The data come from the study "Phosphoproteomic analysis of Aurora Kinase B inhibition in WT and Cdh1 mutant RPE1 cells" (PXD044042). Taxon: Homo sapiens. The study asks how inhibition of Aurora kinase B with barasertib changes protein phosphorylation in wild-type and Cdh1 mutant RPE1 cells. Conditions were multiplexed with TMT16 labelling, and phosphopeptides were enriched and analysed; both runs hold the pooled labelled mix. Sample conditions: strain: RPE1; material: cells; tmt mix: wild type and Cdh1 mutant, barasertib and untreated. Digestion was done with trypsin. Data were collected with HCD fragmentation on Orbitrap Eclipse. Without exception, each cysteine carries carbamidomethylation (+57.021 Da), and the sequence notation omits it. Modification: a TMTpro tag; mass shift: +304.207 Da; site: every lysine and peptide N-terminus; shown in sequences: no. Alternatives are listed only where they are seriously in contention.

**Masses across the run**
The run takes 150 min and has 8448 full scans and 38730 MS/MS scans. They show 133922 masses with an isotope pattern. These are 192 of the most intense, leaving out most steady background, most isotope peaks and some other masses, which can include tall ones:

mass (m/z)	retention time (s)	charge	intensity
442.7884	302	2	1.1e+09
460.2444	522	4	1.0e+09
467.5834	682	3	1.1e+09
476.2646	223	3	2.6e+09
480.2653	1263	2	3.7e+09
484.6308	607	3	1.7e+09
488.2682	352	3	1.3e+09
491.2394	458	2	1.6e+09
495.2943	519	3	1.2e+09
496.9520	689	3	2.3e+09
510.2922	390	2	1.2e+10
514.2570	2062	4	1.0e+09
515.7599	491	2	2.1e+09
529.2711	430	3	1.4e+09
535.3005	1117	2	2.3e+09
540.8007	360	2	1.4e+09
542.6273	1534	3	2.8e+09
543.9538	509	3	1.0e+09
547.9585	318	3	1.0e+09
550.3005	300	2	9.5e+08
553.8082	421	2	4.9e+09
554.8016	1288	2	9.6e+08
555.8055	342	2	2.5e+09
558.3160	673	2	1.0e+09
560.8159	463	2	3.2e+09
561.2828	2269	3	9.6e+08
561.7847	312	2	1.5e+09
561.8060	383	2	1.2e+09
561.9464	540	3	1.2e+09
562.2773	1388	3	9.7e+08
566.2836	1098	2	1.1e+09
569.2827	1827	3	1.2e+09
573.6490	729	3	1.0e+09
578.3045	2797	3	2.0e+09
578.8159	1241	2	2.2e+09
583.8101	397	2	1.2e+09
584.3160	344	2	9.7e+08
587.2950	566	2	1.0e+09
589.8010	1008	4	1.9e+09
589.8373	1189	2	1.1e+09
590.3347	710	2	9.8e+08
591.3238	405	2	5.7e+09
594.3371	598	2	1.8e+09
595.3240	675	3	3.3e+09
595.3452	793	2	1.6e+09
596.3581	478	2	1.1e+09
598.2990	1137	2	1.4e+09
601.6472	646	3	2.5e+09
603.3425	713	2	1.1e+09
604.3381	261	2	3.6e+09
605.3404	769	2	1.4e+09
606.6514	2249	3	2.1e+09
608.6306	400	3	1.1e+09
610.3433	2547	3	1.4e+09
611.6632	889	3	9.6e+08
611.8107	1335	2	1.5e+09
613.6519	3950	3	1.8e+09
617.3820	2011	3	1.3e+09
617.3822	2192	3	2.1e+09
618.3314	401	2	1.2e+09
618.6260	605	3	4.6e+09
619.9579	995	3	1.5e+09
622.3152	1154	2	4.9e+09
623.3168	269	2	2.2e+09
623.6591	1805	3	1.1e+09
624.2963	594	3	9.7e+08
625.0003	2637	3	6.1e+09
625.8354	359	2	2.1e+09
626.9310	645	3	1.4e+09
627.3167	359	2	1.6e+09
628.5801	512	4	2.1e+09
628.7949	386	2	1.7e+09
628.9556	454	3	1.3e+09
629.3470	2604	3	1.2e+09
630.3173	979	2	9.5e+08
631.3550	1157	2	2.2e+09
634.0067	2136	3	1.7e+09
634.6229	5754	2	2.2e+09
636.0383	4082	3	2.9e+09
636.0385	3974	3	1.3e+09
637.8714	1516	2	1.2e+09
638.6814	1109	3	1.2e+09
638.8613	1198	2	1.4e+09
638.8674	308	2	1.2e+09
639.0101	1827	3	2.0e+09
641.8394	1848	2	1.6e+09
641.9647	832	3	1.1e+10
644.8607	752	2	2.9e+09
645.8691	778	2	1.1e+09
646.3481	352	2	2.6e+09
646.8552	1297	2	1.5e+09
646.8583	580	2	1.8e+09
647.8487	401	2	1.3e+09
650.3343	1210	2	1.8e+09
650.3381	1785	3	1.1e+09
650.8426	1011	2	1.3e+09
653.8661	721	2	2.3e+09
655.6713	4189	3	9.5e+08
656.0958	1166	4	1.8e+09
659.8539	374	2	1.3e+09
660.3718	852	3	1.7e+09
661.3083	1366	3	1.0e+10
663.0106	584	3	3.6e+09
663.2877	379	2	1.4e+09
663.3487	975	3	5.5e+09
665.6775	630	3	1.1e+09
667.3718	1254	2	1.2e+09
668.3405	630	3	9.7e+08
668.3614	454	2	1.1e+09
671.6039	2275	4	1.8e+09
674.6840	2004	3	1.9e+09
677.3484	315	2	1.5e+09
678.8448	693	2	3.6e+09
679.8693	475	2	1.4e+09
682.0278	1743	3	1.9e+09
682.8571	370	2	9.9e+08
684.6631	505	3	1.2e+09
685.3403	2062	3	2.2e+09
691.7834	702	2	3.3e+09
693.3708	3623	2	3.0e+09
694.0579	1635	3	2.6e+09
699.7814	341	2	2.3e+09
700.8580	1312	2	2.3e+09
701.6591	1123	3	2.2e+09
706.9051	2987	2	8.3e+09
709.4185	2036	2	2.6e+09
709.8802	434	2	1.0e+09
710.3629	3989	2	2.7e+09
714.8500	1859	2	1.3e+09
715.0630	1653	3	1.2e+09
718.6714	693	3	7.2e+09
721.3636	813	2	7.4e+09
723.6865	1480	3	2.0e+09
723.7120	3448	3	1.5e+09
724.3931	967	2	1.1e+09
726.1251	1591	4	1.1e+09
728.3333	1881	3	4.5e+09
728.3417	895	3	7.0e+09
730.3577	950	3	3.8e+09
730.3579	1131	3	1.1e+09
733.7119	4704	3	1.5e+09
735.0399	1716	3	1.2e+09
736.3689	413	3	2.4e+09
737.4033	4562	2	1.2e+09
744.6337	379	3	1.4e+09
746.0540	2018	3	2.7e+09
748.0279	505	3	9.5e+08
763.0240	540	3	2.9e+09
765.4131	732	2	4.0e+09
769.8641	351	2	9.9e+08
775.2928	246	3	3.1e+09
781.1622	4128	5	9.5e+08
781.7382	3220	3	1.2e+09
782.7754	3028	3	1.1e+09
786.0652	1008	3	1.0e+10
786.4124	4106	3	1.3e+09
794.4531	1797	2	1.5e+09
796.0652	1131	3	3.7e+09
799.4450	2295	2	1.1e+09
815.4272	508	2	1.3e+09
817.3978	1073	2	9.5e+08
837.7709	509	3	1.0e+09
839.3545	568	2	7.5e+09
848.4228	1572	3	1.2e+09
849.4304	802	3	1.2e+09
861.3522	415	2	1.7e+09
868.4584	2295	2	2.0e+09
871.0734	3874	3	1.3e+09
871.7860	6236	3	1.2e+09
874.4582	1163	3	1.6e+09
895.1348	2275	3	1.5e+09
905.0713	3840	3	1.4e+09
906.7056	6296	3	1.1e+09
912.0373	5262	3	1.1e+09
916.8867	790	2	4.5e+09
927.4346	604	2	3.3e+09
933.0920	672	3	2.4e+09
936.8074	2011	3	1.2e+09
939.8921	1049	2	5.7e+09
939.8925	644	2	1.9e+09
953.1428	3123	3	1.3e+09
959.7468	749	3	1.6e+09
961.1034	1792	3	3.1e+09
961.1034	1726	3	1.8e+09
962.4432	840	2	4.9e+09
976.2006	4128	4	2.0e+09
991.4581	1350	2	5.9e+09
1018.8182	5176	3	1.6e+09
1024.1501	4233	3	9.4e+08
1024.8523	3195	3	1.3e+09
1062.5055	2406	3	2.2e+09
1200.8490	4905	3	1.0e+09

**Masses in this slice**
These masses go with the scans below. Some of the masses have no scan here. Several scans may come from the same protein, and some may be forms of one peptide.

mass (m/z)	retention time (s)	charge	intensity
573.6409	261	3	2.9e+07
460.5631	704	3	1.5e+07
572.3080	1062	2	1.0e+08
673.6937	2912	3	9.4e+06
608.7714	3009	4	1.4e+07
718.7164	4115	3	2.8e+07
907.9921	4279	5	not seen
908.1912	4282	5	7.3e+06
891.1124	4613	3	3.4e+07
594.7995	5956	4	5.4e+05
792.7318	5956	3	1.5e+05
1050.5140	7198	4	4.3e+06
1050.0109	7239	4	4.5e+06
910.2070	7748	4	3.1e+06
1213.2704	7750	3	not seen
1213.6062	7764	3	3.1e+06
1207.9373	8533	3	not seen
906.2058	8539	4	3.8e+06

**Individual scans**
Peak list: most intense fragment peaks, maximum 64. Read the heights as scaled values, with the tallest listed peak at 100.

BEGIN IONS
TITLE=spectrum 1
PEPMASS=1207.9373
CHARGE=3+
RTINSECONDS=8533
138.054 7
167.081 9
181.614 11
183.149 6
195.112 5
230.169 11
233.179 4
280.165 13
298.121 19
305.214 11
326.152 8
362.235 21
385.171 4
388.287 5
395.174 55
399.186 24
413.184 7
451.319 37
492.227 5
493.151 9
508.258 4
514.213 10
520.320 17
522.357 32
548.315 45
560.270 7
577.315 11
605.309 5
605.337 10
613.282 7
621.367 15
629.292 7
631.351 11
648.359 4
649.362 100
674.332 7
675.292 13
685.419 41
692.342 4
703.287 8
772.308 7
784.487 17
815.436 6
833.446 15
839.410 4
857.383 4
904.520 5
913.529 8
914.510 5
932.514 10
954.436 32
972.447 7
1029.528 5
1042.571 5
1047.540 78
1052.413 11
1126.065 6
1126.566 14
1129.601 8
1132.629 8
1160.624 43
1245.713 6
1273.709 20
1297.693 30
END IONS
Interpreted peaks: 451.32 -> y1; 522.36 -> y2; 685.42 -> y3; 784.49 -> y4; 913.53 -> y5; 1042.57 -> y6; 1129.60 -> y7; 1297.69 -> y9; 362.24 -> b1; 548.32 -> b2; 649.36 -> b3; 833.45 -> b5; 932.51 -> b6; 1047.54 -> b7; 1160.62 -> b8; 1273.71 -> b9; 1126.07 -> y18-H3PO4(2+); 631.35 -> b3-H2O; 815.44 -> b5-H2O; 914.51 -> b6-H2O; 1029.53 -> b7-H2O; 520.32 -> a2; 621.37 -> a3; 904.52 -> a6; 1132.63 -> a8; 1245.71 -> a9; 195.11 -> internal PP; 326.15 -> internal PPM; 385.17 -> internal PASE; 399.19 -> internal PSVD; 493.15 -> internal PPMS(+79.97); 514.21 -> internal PASEE; 560.27 -> internal PLSFD; 613.28 -> internal PASEEV; 703.29 -> internal PPMS(+79.97)PL; 305.21 -> whole tag; 1126.57 -> y18-H3PO4(2+) isotope
Plausible peptides:
#1 GWTPSVDLLPPMS(+79.97)PLSFDPASEEVYAK (confidence 80%)
#2 GWTPSVDLLPPMSPLS(+79.97)FDPASEEVYAK (confidence 20%)

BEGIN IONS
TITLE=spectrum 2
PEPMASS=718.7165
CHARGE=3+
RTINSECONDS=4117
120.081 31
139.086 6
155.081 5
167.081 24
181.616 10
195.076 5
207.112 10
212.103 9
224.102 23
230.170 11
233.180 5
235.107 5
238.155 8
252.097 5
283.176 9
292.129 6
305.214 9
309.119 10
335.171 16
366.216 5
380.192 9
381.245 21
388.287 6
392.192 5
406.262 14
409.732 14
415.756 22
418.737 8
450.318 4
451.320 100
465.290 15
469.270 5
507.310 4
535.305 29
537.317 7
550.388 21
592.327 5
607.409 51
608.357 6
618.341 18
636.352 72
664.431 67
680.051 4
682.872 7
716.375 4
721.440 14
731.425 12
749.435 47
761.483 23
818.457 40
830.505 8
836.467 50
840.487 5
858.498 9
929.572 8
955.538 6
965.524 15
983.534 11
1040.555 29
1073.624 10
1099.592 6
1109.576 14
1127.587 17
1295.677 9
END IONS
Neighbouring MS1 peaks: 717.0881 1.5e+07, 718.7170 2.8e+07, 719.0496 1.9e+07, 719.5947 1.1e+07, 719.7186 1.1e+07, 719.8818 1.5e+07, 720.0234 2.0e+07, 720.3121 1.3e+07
Interpreted peaks: 451.32 -> y1; 550.39 -> y2; 607.41 -> y3; 664.43 -> y4; 761.48 -> y5; 381.25 -> y5(2+); 406.26 -> b1; 535.31 -> b2; 636.35 -> b3; 749.44 -> b4; 836.47 -> b5; 983.53 -> b6; 1040.56 -> b7; 1127.59 -> b8; 830.51 -> y6-H3PO4; 415.76 -> y6-H3PO4(2+); 929.57 -> y7-H3PO4; 465.29 -> y7-H3PO4(2+); 1073.62 -> y9-H3PO4; 537.32 -> y9-H3PO4(2+); 618.34 -> b3-H2O; 731.43 -> b4-H2O; 818.46 -> b5-H2O; 965.52 -> b6-H2O; 1109.58 -> b8-H2O; 1295.68 -> b10-H3PO4; 507.31 -> a2; 608.36 -> a3; 721.44 -> a4; 955.54 -> a6; 1099.59 -> a8; 155.08 -> internal PG; 207.11 -> internal SF-CO; 212.10 -> internal PGG; 235.11 -> internal SF; 292.13 -> internal SFG; 120.08 -> imm(F); 305.21 -> whole tag
Plausible peptides:
#1 TETISFGSVS(+79.97)PGGVK (confidence 99%)

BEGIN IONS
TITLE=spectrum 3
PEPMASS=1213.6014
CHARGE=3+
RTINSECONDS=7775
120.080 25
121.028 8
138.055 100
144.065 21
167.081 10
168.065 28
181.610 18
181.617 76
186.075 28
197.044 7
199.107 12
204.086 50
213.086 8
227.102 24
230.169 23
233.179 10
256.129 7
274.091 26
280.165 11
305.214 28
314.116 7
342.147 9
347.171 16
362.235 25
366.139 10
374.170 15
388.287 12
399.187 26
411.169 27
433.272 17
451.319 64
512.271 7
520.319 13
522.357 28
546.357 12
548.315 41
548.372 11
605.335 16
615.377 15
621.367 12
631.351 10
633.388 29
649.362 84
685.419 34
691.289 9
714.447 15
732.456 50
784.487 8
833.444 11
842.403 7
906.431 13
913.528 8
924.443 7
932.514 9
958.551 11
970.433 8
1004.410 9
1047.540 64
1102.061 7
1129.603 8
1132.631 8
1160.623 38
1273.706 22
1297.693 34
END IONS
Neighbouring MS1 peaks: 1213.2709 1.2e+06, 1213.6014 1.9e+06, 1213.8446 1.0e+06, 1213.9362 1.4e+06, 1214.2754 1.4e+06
Interpreted peaks: 451.32 -> y1; 522.36 -> y2; 685.42 -> y3; 784.49 -> y4; 913.53 -> y5; 1129.60 -> y7; 1297.69 -> y9; 362.24 -> b1; 548.32 -> b2; 649.36 -> b3; 833.44 -> b5; 932.51 -> b6; 1047.54 -> b7; 1160.62 -> b8; 1273.71 -> b9; 631.35 -> b3-H2O; 520.32 -> a2; 621.37 -> a3; 1132.63 -> a8; 256.13 -> internal PAS; 342.15 -> internal PPM(+15.99); 399.19 -> internal PSVD; 512.27 -> internal PSVDL; 120.08 -> imm(F); 305.21 -> whole tag
Plausible peptides:
#1 GWTPSVDLLPPM(+15.99)S(+79.97)PLSFDPASEEVYAK at M+1 (confidence 80%)
#2 GWTPSVDLLPPM(+15.99)SPLS(+79.97)FDPASEEVYAK at M+1 (confidence 20%)

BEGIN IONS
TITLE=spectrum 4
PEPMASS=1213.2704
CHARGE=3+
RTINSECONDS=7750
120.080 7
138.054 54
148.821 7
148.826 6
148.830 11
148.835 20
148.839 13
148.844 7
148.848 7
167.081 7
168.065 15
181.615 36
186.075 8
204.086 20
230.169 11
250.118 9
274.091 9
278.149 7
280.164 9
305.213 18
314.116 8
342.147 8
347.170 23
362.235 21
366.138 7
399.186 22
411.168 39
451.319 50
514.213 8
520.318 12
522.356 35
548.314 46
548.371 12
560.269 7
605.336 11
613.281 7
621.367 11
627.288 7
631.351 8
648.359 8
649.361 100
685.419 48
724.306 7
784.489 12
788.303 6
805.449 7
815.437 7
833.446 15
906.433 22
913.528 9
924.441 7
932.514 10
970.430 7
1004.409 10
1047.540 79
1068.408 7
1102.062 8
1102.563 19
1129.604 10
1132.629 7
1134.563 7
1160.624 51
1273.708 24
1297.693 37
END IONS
Interpreted peaks: 451.32 -> y1; 522.36 -> y2; 685.42 -> y3; 784.49 -> y4; 913.53 -> y5; 1129.60 -> y7; 1297.69 -> y9; 362.24 -> b1; 548.31 -> b2; 649.36 -> b3; 833.45 -> b5; 932.51 -> b6; 1047.54 -> b7; 1160.62 -> b8; 1273.71 -> b9; 631.35 -> b3-H2O; 815.44 -> b5-H2O; 520.32 -> a2; 621.37 -> a3; 805.45 -> a5; 1132.63 -> a8; 342.15 -> internal PPM(+15.99); 399.19 -> internal PSVD; 514.21 -> internal PASEE; 560.27 -> internal PLSFD; 613.28 -> internal PASEEV; 120.08 -> imm(F); 305.21 -> whole tag
Plausible peptides:
#1 GWTPSVDLLPPM(+15.99)S(+79.97)PLSFDPASEEVYAK (confidence 75%)
#2 GWTPSVDLLPPM(+15.99)SPLS(+79.97)FDPASEEVYAK (confidence 20%)

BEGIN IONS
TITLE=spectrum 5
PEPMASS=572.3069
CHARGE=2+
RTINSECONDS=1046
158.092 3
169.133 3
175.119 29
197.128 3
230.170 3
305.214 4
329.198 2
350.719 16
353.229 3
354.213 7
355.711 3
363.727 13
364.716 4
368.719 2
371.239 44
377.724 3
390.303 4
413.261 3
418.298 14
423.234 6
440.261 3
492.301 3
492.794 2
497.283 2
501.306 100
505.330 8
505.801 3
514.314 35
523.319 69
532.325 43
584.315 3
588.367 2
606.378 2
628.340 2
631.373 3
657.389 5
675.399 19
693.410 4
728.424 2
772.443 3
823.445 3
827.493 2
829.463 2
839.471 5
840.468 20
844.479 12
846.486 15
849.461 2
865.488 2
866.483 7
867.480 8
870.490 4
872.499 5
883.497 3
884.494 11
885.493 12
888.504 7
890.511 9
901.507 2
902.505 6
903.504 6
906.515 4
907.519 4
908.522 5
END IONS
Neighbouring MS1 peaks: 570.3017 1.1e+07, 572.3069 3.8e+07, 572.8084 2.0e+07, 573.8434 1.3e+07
Interpreted peaks: 175.12 -> y1; 371.24 -> y3; 418.30 -> b1; 505.33 -> b2; 606.38 -> b3; 158.09 -> y1-NH3; 353.23 -> y3-H2O; 354.21 -> y3-NH3; 440.26 -> y4-H3PO4; 628.34 -> y6-H3PO4; 588.37 -> b3-H2O; 675.40 -> b4-H3PO4; 390.30 -> a1; 523.32 -> precursor-H3PO4(2+); 305.21 -> whole tag
Plausible peptides:
#1 LSTS(+79.97)PVR (confidence 99%)

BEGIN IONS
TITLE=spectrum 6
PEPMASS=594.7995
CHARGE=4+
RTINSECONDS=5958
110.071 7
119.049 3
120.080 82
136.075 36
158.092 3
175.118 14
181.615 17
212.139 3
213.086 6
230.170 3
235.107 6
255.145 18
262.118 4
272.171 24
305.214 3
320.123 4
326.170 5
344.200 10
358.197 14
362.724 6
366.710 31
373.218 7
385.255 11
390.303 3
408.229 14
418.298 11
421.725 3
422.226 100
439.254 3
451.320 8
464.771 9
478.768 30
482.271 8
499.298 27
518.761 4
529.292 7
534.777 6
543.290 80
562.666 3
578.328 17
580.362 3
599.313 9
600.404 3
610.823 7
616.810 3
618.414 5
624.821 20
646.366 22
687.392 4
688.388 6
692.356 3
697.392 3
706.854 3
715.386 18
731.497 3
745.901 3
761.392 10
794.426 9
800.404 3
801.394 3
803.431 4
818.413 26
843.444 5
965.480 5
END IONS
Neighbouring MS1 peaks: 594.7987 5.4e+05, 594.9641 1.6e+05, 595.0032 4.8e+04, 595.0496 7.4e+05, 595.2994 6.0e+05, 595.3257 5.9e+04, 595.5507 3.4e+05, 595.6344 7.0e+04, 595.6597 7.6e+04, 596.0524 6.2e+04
Interpreted peaks: 175.12 -> y1; 272.17 -> y2; 385.26 -> y3; 499.30 -> y4; 646.37 -> y5; 761.39 -> y6; 818.41 -> y7; 965.48 -> y8; 418.30 -> b1; 578.33 -> b2; 715.39 -> b3; 358.20 -> b3(2+); 843.44 -> b4; 422.23 -> b4(2+); 478.77 -> b5(2+); 543.29 -> b6(2+); 624.82 -> b7(2+); 158.09 -> y1-NH3; 255.15 -> y2-NH3; 482.27 -> y4-NH3; 800.40 -> y7-H2O; 801.39 -> y7-NH3; 534.78 -> b6-NH3(2+); 390.30 -> a1; 687.39 -> a3; 262.12 -> internal FN; 320.12 -> internal FGD; 110.07 -> imm(H); 120.08 -> imm(F); 136.08 -> imm(Y); 305.21 -> whole tag
Plausible peptides:
#1 ICHQIEYYFGDFNLPR (confidence 99%)

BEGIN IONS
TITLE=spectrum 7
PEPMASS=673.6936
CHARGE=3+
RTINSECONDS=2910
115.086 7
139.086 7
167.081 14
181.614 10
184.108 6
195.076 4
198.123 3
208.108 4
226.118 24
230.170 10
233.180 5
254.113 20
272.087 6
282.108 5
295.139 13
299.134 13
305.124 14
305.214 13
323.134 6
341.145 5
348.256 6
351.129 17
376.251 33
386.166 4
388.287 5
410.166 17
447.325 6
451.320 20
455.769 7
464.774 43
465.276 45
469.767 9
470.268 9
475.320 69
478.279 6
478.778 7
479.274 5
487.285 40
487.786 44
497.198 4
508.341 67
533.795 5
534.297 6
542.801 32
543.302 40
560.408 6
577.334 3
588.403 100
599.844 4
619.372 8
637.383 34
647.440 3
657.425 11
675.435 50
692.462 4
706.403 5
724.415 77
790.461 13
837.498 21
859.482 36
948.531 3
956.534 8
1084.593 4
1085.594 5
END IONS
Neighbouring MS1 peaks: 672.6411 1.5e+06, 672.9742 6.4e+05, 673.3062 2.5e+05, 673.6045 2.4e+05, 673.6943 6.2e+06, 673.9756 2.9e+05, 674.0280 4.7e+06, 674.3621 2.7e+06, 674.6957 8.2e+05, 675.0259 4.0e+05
Interpreted peaks: 451.32 -> y1; 508.34 -> y2; 637.38 -> y3; 724.42 -> y4; 837.50 -> y5; 376.25 -> b1; 475.32 -> b2; 588.40 -> b3; 675.44 -> b4; 790.46 -> b5; 619.37 -> y3-H2O; 706.40 -> y4-H2O; 948.53 -> y6-NH3; 657.43 -> b4-H2O; 859.48 -> b6-H3PO4; 956.53 -> b7-H3PO4; 1084.59 -> b8-H3PO4; 348.26 -> a1; 447.33 -> a2; 560.41 -> a3; 647.44 -> a4; 198.12 -> internal PQ-CO; 226.12 -> internal PQ; 305.21 -> whole tag
Plausible peptides:
#1 AVLSDS(+79.97)PQLSEGK (confidence 99%)

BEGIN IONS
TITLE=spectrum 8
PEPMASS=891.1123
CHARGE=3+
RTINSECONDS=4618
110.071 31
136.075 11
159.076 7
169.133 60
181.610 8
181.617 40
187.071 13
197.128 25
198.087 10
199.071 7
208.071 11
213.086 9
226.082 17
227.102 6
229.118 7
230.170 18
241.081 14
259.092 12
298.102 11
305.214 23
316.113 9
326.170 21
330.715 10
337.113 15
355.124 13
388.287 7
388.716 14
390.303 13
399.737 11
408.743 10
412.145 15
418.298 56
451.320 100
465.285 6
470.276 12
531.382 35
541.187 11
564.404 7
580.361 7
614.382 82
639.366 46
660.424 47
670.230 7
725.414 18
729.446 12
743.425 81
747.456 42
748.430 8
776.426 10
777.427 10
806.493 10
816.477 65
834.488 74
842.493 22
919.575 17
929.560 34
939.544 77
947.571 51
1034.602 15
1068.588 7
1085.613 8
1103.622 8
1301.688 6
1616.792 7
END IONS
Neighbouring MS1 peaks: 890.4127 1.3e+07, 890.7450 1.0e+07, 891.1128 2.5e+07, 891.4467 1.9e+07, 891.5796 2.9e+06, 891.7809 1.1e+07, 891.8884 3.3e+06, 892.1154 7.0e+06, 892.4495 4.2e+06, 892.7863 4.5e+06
Interpreted peaks: 451.32 -> y1; 614.38 -> y2; 743.43 -> y3; 842.49 -> y4; 939.54 -> y5; 470.28 -> y5(2+); 1068.59 -> y6; 418.30 -> b1; 531.38 -> b2; 660.42 -> b3; 747.46 -> b4; 834.49 -> b5; 947.57 -> b6; 1034.60 -> b7; 725.41 -> y3-H2O; 729.45 -> b4-H2O; 816.48 -> b5-H2O; 929.56 -> b6-H2O; 1103.62 -> b8-H3PO4; 390.30 -> a1; 806.49 -> a5; 919.58 -> a6; 159.08 -> internal EG-CO; 169.13 -> internal PV-CO; 187.07 -> internal EG; 197.13 -> internal PV; 227.10 -> internal EP; 229.12 -> internal VE; 241.08 -> internal EE-H2O; 259.09 -> internal EE; 298.10 -> internal EGE-H2O; 316.11 -> internal EGE; 326.17 -> internal EPV; 136.08 -> imm(Y); 305.21 -> whole tag
Plausible peptides:
#1 LLESSLSS(+79.97)SEGEEPVEYK (confidence 50%)
#2 LLESSLSSS(+79.97)EGEEPVEYK (confidence 45%)

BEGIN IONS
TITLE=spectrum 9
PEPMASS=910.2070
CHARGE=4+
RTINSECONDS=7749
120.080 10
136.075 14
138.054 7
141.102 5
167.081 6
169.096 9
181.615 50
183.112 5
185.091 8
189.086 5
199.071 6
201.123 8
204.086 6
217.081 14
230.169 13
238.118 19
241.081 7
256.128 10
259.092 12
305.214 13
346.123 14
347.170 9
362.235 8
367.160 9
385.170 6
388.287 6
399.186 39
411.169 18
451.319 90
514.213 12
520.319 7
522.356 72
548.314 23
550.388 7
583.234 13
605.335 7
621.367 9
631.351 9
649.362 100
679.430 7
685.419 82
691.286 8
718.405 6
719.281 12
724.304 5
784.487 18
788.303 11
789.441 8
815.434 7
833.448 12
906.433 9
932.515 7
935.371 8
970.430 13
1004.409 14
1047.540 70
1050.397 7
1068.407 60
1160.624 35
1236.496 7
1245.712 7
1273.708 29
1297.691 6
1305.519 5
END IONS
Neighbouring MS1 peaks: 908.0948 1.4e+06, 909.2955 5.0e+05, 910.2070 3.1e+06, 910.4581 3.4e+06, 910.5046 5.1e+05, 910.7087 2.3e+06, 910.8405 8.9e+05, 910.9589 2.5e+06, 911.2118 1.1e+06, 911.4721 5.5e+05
Interpreted peaks: 451.32 -> y1; 522.36 -> y2; 685.42 -> y3; 784.49 -> y4; 1297.69 -> y9; 362.24 -> b1; 548.31 -> b2; 649.36 -> b3; 833.45 -> b5; 932.52 -> b6; 1047.54 -> b7; 1160.62 -> b8; 1273.71 -> b9; 631.35 -> b3-H2O; 815.43 -> b5-H2O; 520.32 -> a2; 621.37 -> a3; 1245.71 -> a9; 141.10 -> internal PA-CO; 167.08 -> internal PS-H2O; 169.10 -> internal PA; 183.11 -> internal LS-H2O; 185.09 -> internal PS; 189.09 -> internal SE-CO; 199.07 -> internal SE-H2O; 201.12 -> internal LS; 217.08 -> internal SE; 238.12 -> internal PAS-H2O; 241.08 -> internal EE-H2O; 256.13 -> internal PAS; 259.09 -> internal EE; 346.12 -> internal SEE; 385.17 -> internal PASE; 399.19 -> internal PSVD; 514.21 -> internal PASEE; 719.28 -> internal PPM(+15.99)S(+79.97)PL; 120.08 -> imm(F); 136.08 -> imm(Y); 305.21 -> whole tag
Plausible peptides:
#1 GWTPSVDLLPPM(+15.99)S(+79.97)PLSFDPASEEVYAK (confidence 80%)
#2 GWTPSVDLLPPM(+15.99)SPLS(+79.97)FDPASEEVYAK (confidence 15%)

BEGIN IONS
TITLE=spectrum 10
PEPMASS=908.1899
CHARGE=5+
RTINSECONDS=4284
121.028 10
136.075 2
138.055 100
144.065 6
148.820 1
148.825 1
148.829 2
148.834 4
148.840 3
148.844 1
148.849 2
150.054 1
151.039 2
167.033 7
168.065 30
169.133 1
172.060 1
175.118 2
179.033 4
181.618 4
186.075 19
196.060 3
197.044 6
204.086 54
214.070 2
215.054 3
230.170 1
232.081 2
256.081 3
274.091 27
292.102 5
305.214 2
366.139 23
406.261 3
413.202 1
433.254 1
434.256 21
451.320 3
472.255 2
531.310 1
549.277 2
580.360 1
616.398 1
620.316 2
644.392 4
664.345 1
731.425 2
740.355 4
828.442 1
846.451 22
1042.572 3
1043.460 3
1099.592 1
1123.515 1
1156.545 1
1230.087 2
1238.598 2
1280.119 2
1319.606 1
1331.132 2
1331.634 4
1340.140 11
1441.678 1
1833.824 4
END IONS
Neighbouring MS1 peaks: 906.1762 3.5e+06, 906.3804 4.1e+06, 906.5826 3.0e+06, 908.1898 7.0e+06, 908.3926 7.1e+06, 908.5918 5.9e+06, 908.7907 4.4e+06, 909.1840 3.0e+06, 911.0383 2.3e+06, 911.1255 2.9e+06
Interpreted peaks: 175.12 -> y1; 434.26 -> b1; 531.31 -> b2; 644.39 -> b3; 731.43 -> b4; 846.45 -> b5; 1042.57 -> b7; 1099.59 -> b8; 828.44 -> b5-H2O; 406.26 -> a1; 616.40 -> a3; 138.06 -> oxonium HexNAc fragment; 144.07 -> oxonium HexNAc fragment; 168.07 -> oxonium HexNAc-2H2O; 186.08 -> oxonium HexNAc-H2O; 204.09 -> oxonium HexNAc; 366.14 -> oxonium HexHexNAc; 1123.52 -> Y5(3+); 1238.60 -> Y0(2+); 1340.14 -> Y1(2+); 1441.68 -> Y2(2+); 413.20 -> internal PLSD; 136.08 -> imm(Y); 305.21 -> whole tag
Plausible peptides:
#1 EPLSDPVGTCYLSTDNFTR plus an N-glycan near 2061 Da; its composition is open (confidence 90%)

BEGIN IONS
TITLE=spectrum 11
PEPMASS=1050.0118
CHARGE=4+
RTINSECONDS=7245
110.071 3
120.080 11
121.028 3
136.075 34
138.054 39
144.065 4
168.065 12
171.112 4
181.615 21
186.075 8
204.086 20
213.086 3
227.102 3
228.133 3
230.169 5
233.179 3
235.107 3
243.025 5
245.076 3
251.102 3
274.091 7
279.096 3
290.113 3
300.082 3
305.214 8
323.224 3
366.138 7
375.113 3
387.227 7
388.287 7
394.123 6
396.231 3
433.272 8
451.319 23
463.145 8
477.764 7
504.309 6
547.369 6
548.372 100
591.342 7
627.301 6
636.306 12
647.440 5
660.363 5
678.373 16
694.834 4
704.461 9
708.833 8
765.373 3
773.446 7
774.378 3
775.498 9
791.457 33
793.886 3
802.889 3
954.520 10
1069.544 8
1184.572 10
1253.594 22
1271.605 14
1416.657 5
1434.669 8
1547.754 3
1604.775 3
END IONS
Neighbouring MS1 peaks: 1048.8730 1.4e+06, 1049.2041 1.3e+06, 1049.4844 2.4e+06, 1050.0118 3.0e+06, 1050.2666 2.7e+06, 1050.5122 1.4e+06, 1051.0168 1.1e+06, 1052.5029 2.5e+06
Interpreted peaks: 451.32 -> y1; 548.37 -> y2; 647.44 -> y3; 704.46 -> y4; 775.50 -> y5; 433.27 -> b1; 504.31 -> b2; 591.34 -> b3; 678.37 -> b4; 791.46 -> b5; 954.52 -> b6; 1069.54 -> b7; 1184.57 -> b8; 1271.61 -> b9; 1434.67 -> b10; 1547.75 -> b11; 1604.78 -> b12; 660.36 -> b4-H2O; 773.45 -> b5-H2O; 1253.59 -> b9-H2O; 1416.66 -> b10-H2O; 171.11 -> internal LG; 228.13 -> internal AVG; 235.11 -> internal FS; 245.08 -> internal ED; 251.10 -> internal SY; 279.10 -> internal YD; 375.11 -> internal SGDD; 394.12 -> internal YDD; 120.08 -> imm(F); 136.08 -> imm(Y); 305.21 -> whole tag
Plausible peptides:
#1 QASSIYDDSYLGYSVAVGEFSGDDTEDFVAGVPK (confidence 99%)

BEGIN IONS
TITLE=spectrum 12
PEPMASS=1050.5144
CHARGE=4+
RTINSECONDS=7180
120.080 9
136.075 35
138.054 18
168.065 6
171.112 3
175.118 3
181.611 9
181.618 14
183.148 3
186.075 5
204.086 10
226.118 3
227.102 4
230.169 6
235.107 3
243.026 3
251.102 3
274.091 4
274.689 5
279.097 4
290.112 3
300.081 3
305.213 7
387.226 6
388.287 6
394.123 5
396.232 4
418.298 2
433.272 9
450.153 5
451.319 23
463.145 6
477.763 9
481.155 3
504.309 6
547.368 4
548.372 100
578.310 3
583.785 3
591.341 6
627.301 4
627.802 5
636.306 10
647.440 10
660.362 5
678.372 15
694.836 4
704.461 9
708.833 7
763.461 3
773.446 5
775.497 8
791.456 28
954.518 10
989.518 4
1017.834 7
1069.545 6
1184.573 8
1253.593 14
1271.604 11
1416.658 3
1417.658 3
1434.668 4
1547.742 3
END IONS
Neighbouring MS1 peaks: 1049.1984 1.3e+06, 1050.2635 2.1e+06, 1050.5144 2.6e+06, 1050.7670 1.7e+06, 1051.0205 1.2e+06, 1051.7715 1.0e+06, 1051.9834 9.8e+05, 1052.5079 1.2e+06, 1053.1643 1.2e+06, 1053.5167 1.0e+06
Interpreted peaks: 451.32 -> y1; 548.37 -> y2; 274.69 -> y2(2+); 647.44 -> y3; 704.46 -> y4; 775.50 -> y5; 433.27 -> b1; 504.31 -> b2; 591.34 -> b3; 678.37 -> b4; 791.46 -> b5; 954.52 -> b6; 1069.55 -> b7; 1184.57 -> b8; 1271.60 -> b9; 1434.67 -> b10; 1547.74 -> b11; 660.36 -> b4-H2O; 773.45 -> b5-H2O; 1253.59 -> b9-H2O; 1416.66 -> b10-H2O; 763.46 -> a5; 171.11 -> internal LG; 235.11 -> internal FS; 251.10 -> internal SY; 279.10 -> internal YD; 394.12 -> internal YDD; 481.16 -> internal YDDS; 120.08 -> imm(F); 136.08 -> imm(Y); 305.21 -> whole tag; 1417.66 -> b10-H2O isotope
Plausible peptides:
#1 QASSIYDDSYLGYSVAVGEFSGDDTEDFVAGVPK at M+2 (confidence 90%)

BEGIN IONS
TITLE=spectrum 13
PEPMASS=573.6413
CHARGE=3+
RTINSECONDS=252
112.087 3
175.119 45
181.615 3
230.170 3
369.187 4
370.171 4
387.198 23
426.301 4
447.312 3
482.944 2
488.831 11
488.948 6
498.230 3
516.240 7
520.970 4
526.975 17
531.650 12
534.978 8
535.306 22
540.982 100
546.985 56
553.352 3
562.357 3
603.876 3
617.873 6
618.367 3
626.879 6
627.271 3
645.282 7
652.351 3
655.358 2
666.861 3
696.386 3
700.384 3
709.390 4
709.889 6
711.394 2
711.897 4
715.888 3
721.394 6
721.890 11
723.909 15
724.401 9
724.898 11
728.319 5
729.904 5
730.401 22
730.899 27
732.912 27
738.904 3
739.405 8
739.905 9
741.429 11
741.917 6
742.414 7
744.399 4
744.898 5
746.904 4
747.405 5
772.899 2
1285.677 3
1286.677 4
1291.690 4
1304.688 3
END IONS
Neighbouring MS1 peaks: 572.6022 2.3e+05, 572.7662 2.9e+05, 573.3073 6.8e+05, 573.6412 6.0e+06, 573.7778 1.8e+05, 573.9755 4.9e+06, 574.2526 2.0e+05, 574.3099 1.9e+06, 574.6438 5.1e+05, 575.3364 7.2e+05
Interpreted peaks: 175.12 -> y1; 387.20 -> y3; 516.24 -> y4; 645.28 -> y5; 447.31 -> b2(2+); 666.86 -> b5(2+); 772.90 -> b7(2+); 369.19 -> y3-H2O; 370.17 -> y3-NH3; 498.23 -> y4-H2O; 627.27 -> y5-H2O; 728.32 -> y6-H3PO4; 488.83 -> b3-H3PO4(2+); 553.35 -> b4-H3PO4(2+); 617.87 -> b5-H3PO4(2+); 723.91 -> b7-H3PO4(2+); 540.98 -> precursor-H3PO4(3+); 112.09 -> imm(R-NH3)
Plausible peptides:
#1 KRT(+79.97)EEPDR (confidence 99%)

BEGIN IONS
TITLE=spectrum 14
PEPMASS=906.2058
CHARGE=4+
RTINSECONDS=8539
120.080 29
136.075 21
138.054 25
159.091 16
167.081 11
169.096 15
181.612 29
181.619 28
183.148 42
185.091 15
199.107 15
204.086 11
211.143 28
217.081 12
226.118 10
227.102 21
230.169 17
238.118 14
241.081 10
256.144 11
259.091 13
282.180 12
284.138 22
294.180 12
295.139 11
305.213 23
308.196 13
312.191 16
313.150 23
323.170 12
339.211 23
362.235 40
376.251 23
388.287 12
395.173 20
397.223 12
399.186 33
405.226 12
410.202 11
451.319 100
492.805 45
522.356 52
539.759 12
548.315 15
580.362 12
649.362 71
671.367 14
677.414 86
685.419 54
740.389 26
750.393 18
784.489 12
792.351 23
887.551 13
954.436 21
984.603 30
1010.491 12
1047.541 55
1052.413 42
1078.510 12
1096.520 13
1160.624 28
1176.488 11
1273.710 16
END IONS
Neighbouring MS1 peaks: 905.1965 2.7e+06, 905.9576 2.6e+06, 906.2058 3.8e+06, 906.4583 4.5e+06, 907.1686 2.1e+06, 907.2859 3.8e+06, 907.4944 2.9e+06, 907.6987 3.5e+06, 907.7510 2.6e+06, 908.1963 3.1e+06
Interpreted peaks: 451.32 -> y1; 522.36 -> y2; 685.42 -> y3; 784.49 -> y4; 362.24 -> b1; 548.32 -> b2; 649.36 -> b3; 1047.54 -> b7; 1160.62 -> b8; 1273.71 -> b9; 308.20 -> internal LPP; 399.19 -> internal PSVD; 120.08 -> imm(F); 136.08 -> imm(Y); 159.09 -> imm(W); 305.21 -> whole tag
Plausible peptides:
#1 GWTPSVDLLPPMS(+79.97)PLSFDPASEEVYAK (confidence 60%)
#2 GWTPSVDLLPPMSPLS(+79.97)FDPASEEVYAK (confidence 15%)
#3 GWTPSVDLLPPMSPLSFDPAS(+79.97)EEVYAK (confidence 15%)

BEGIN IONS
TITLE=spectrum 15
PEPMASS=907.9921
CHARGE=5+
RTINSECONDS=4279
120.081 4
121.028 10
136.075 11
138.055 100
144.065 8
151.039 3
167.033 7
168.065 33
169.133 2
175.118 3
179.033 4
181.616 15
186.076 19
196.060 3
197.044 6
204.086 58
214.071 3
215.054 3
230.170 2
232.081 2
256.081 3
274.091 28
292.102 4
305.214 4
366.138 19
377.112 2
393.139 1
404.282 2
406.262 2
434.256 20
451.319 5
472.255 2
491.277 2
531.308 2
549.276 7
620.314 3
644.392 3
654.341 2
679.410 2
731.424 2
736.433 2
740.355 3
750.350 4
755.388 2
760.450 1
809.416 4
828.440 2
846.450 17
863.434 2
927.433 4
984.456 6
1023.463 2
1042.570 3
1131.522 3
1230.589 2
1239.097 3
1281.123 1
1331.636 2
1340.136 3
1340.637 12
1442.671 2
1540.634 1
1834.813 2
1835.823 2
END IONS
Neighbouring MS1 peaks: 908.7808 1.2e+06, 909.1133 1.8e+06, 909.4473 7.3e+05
Interpreted peaks: -
Plausible peptides: unassigned

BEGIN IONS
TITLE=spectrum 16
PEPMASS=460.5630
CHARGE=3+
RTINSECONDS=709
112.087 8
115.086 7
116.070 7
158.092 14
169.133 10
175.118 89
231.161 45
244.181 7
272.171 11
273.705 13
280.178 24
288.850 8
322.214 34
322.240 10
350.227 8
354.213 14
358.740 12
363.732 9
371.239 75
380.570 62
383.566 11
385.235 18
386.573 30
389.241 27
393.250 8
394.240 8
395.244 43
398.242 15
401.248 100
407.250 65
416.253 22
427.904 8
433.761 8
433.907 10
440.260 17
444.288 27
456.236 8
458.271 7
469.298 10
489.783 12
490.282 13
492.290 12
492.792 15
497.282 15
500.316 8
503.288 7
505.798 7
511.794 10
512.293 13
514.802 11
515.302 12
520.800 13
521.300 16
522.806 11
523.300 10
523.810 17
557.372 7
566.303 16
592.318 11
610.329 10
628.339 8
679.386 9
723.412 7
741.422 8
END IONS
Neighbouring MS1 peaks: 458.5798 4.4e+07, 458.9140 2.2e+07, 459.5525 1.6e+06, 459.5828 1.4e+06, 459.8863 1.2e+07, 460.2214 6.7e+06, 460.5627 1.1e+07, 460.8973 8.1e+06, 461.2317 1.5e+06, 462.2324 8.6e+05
Interpreted peaks: 175.12 -> y1; 371.24 -> y3; 231.16 -> b1(2+); 158.09 -> y1-NH3; 354.21 -> y3-NH3; 440.26 -> y4-H3PO4; 557.37 -> b2-NH3; 322.21 -> b3-H3PO4(2+); 456.24 -> b5-H3PO4(2+); 427.90 -> precursor-H3PO4(3+); 112.09 -> imm(R-NH3)
Plausible peptides:
#1 RLS(+79.97)TS(+79.97)PVR (confidence 80%)
#2 RLS(+79.97)T(+79.97)SPVR (confidence 15%)
#3 RLST(+79.97)S(+79.97)PVR (confidence 5%)

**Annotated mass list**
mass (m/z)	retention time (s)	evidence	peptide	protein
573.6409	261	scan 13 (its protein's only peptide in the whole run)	KRT(+79.97)EEPDR	LUC7L3 (rests on one peptide)
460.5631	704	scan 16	RLS(+79.97)TS(+79.97)PVR (site uncertain)	EPB41L3
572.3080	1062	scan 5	LSTS(+79.97)PVR	EPB41L3
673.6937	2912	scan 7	AVLSDS(+79.97)PQLSEGK	HAUS6
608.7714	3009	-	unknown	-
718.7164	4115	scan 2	TETISFGSVS(+79.97)PGGVK	EPB41L3
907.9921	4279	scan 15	unknown	-
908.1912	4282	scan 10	EPLSDPVGTCYLSTDNFTR plus an N-glycan near 2061 Da; its composition is open	ITGA5
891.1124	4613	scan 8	LLESSLSS(+79.97)SEGEEPVEYK (site uncertain)	ITGA5
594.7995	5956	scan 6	ICHQIEYYFGDFNLPR	SSB
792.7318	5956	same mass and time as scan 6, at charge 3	ICHQIEYYFGDFNLPR	SSB
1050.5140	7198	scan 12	QASSIYDDSYLGYSVAVGEFSGDDTEDFVAGVPK at M+2	ITGA5
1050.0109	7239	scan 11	QASSIYDDSYLGYSVAVGEFSGDDTEDFVAGVPK	ITGA5
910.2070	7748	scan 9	GWTPSVDLLPPM(+15.99)S(+79.97)PLSFDPASEEVYAK (site uncertain)	HAUS6
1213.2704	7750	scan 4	GWTPSVDLLPPM(+15.99)S(+79.97)PLSFDPASEEVYAK (site uncertain)	HAUS6
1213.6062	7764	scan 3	GWTPSVDLLPPM(+15.99)S(+79.97)PLSFDPASEEVYAK at M+1 (site uncertain)	HAUS6
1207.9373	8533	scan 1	GWTPSVDLLPPMS(+79.97)PLSFDPASEEVYAK (site uncertain)	HAUS6
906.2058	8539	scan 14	GWTPSVDLLPPMS(+79.97)PLSFDPASEEVYAK (site uncertain)	HAUS6

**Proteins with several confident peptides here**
- Scans 1, 3, 4, 7, 9 and 14: 2 peptides of HAUS augmin-like complex subunit 6 (HAUS6, Q7Z4H7). These scans cover residues 394-420 and 547-559 of its 955 residues.
- Scans 2, 5 and 16: 3 peptides of Band 4.1-like protein 3 (EPB41L3, Q9Y2J2). These scans cover residues 758-765 and 953-967 of its 1087 residues.
- Scans 8, 10, 11 and 12: 3 peptides of Integrin alpha-5 (ITGA5, P08648). These scans cover residues 120-137, 167-185 and 262-295 of its 1049 residues.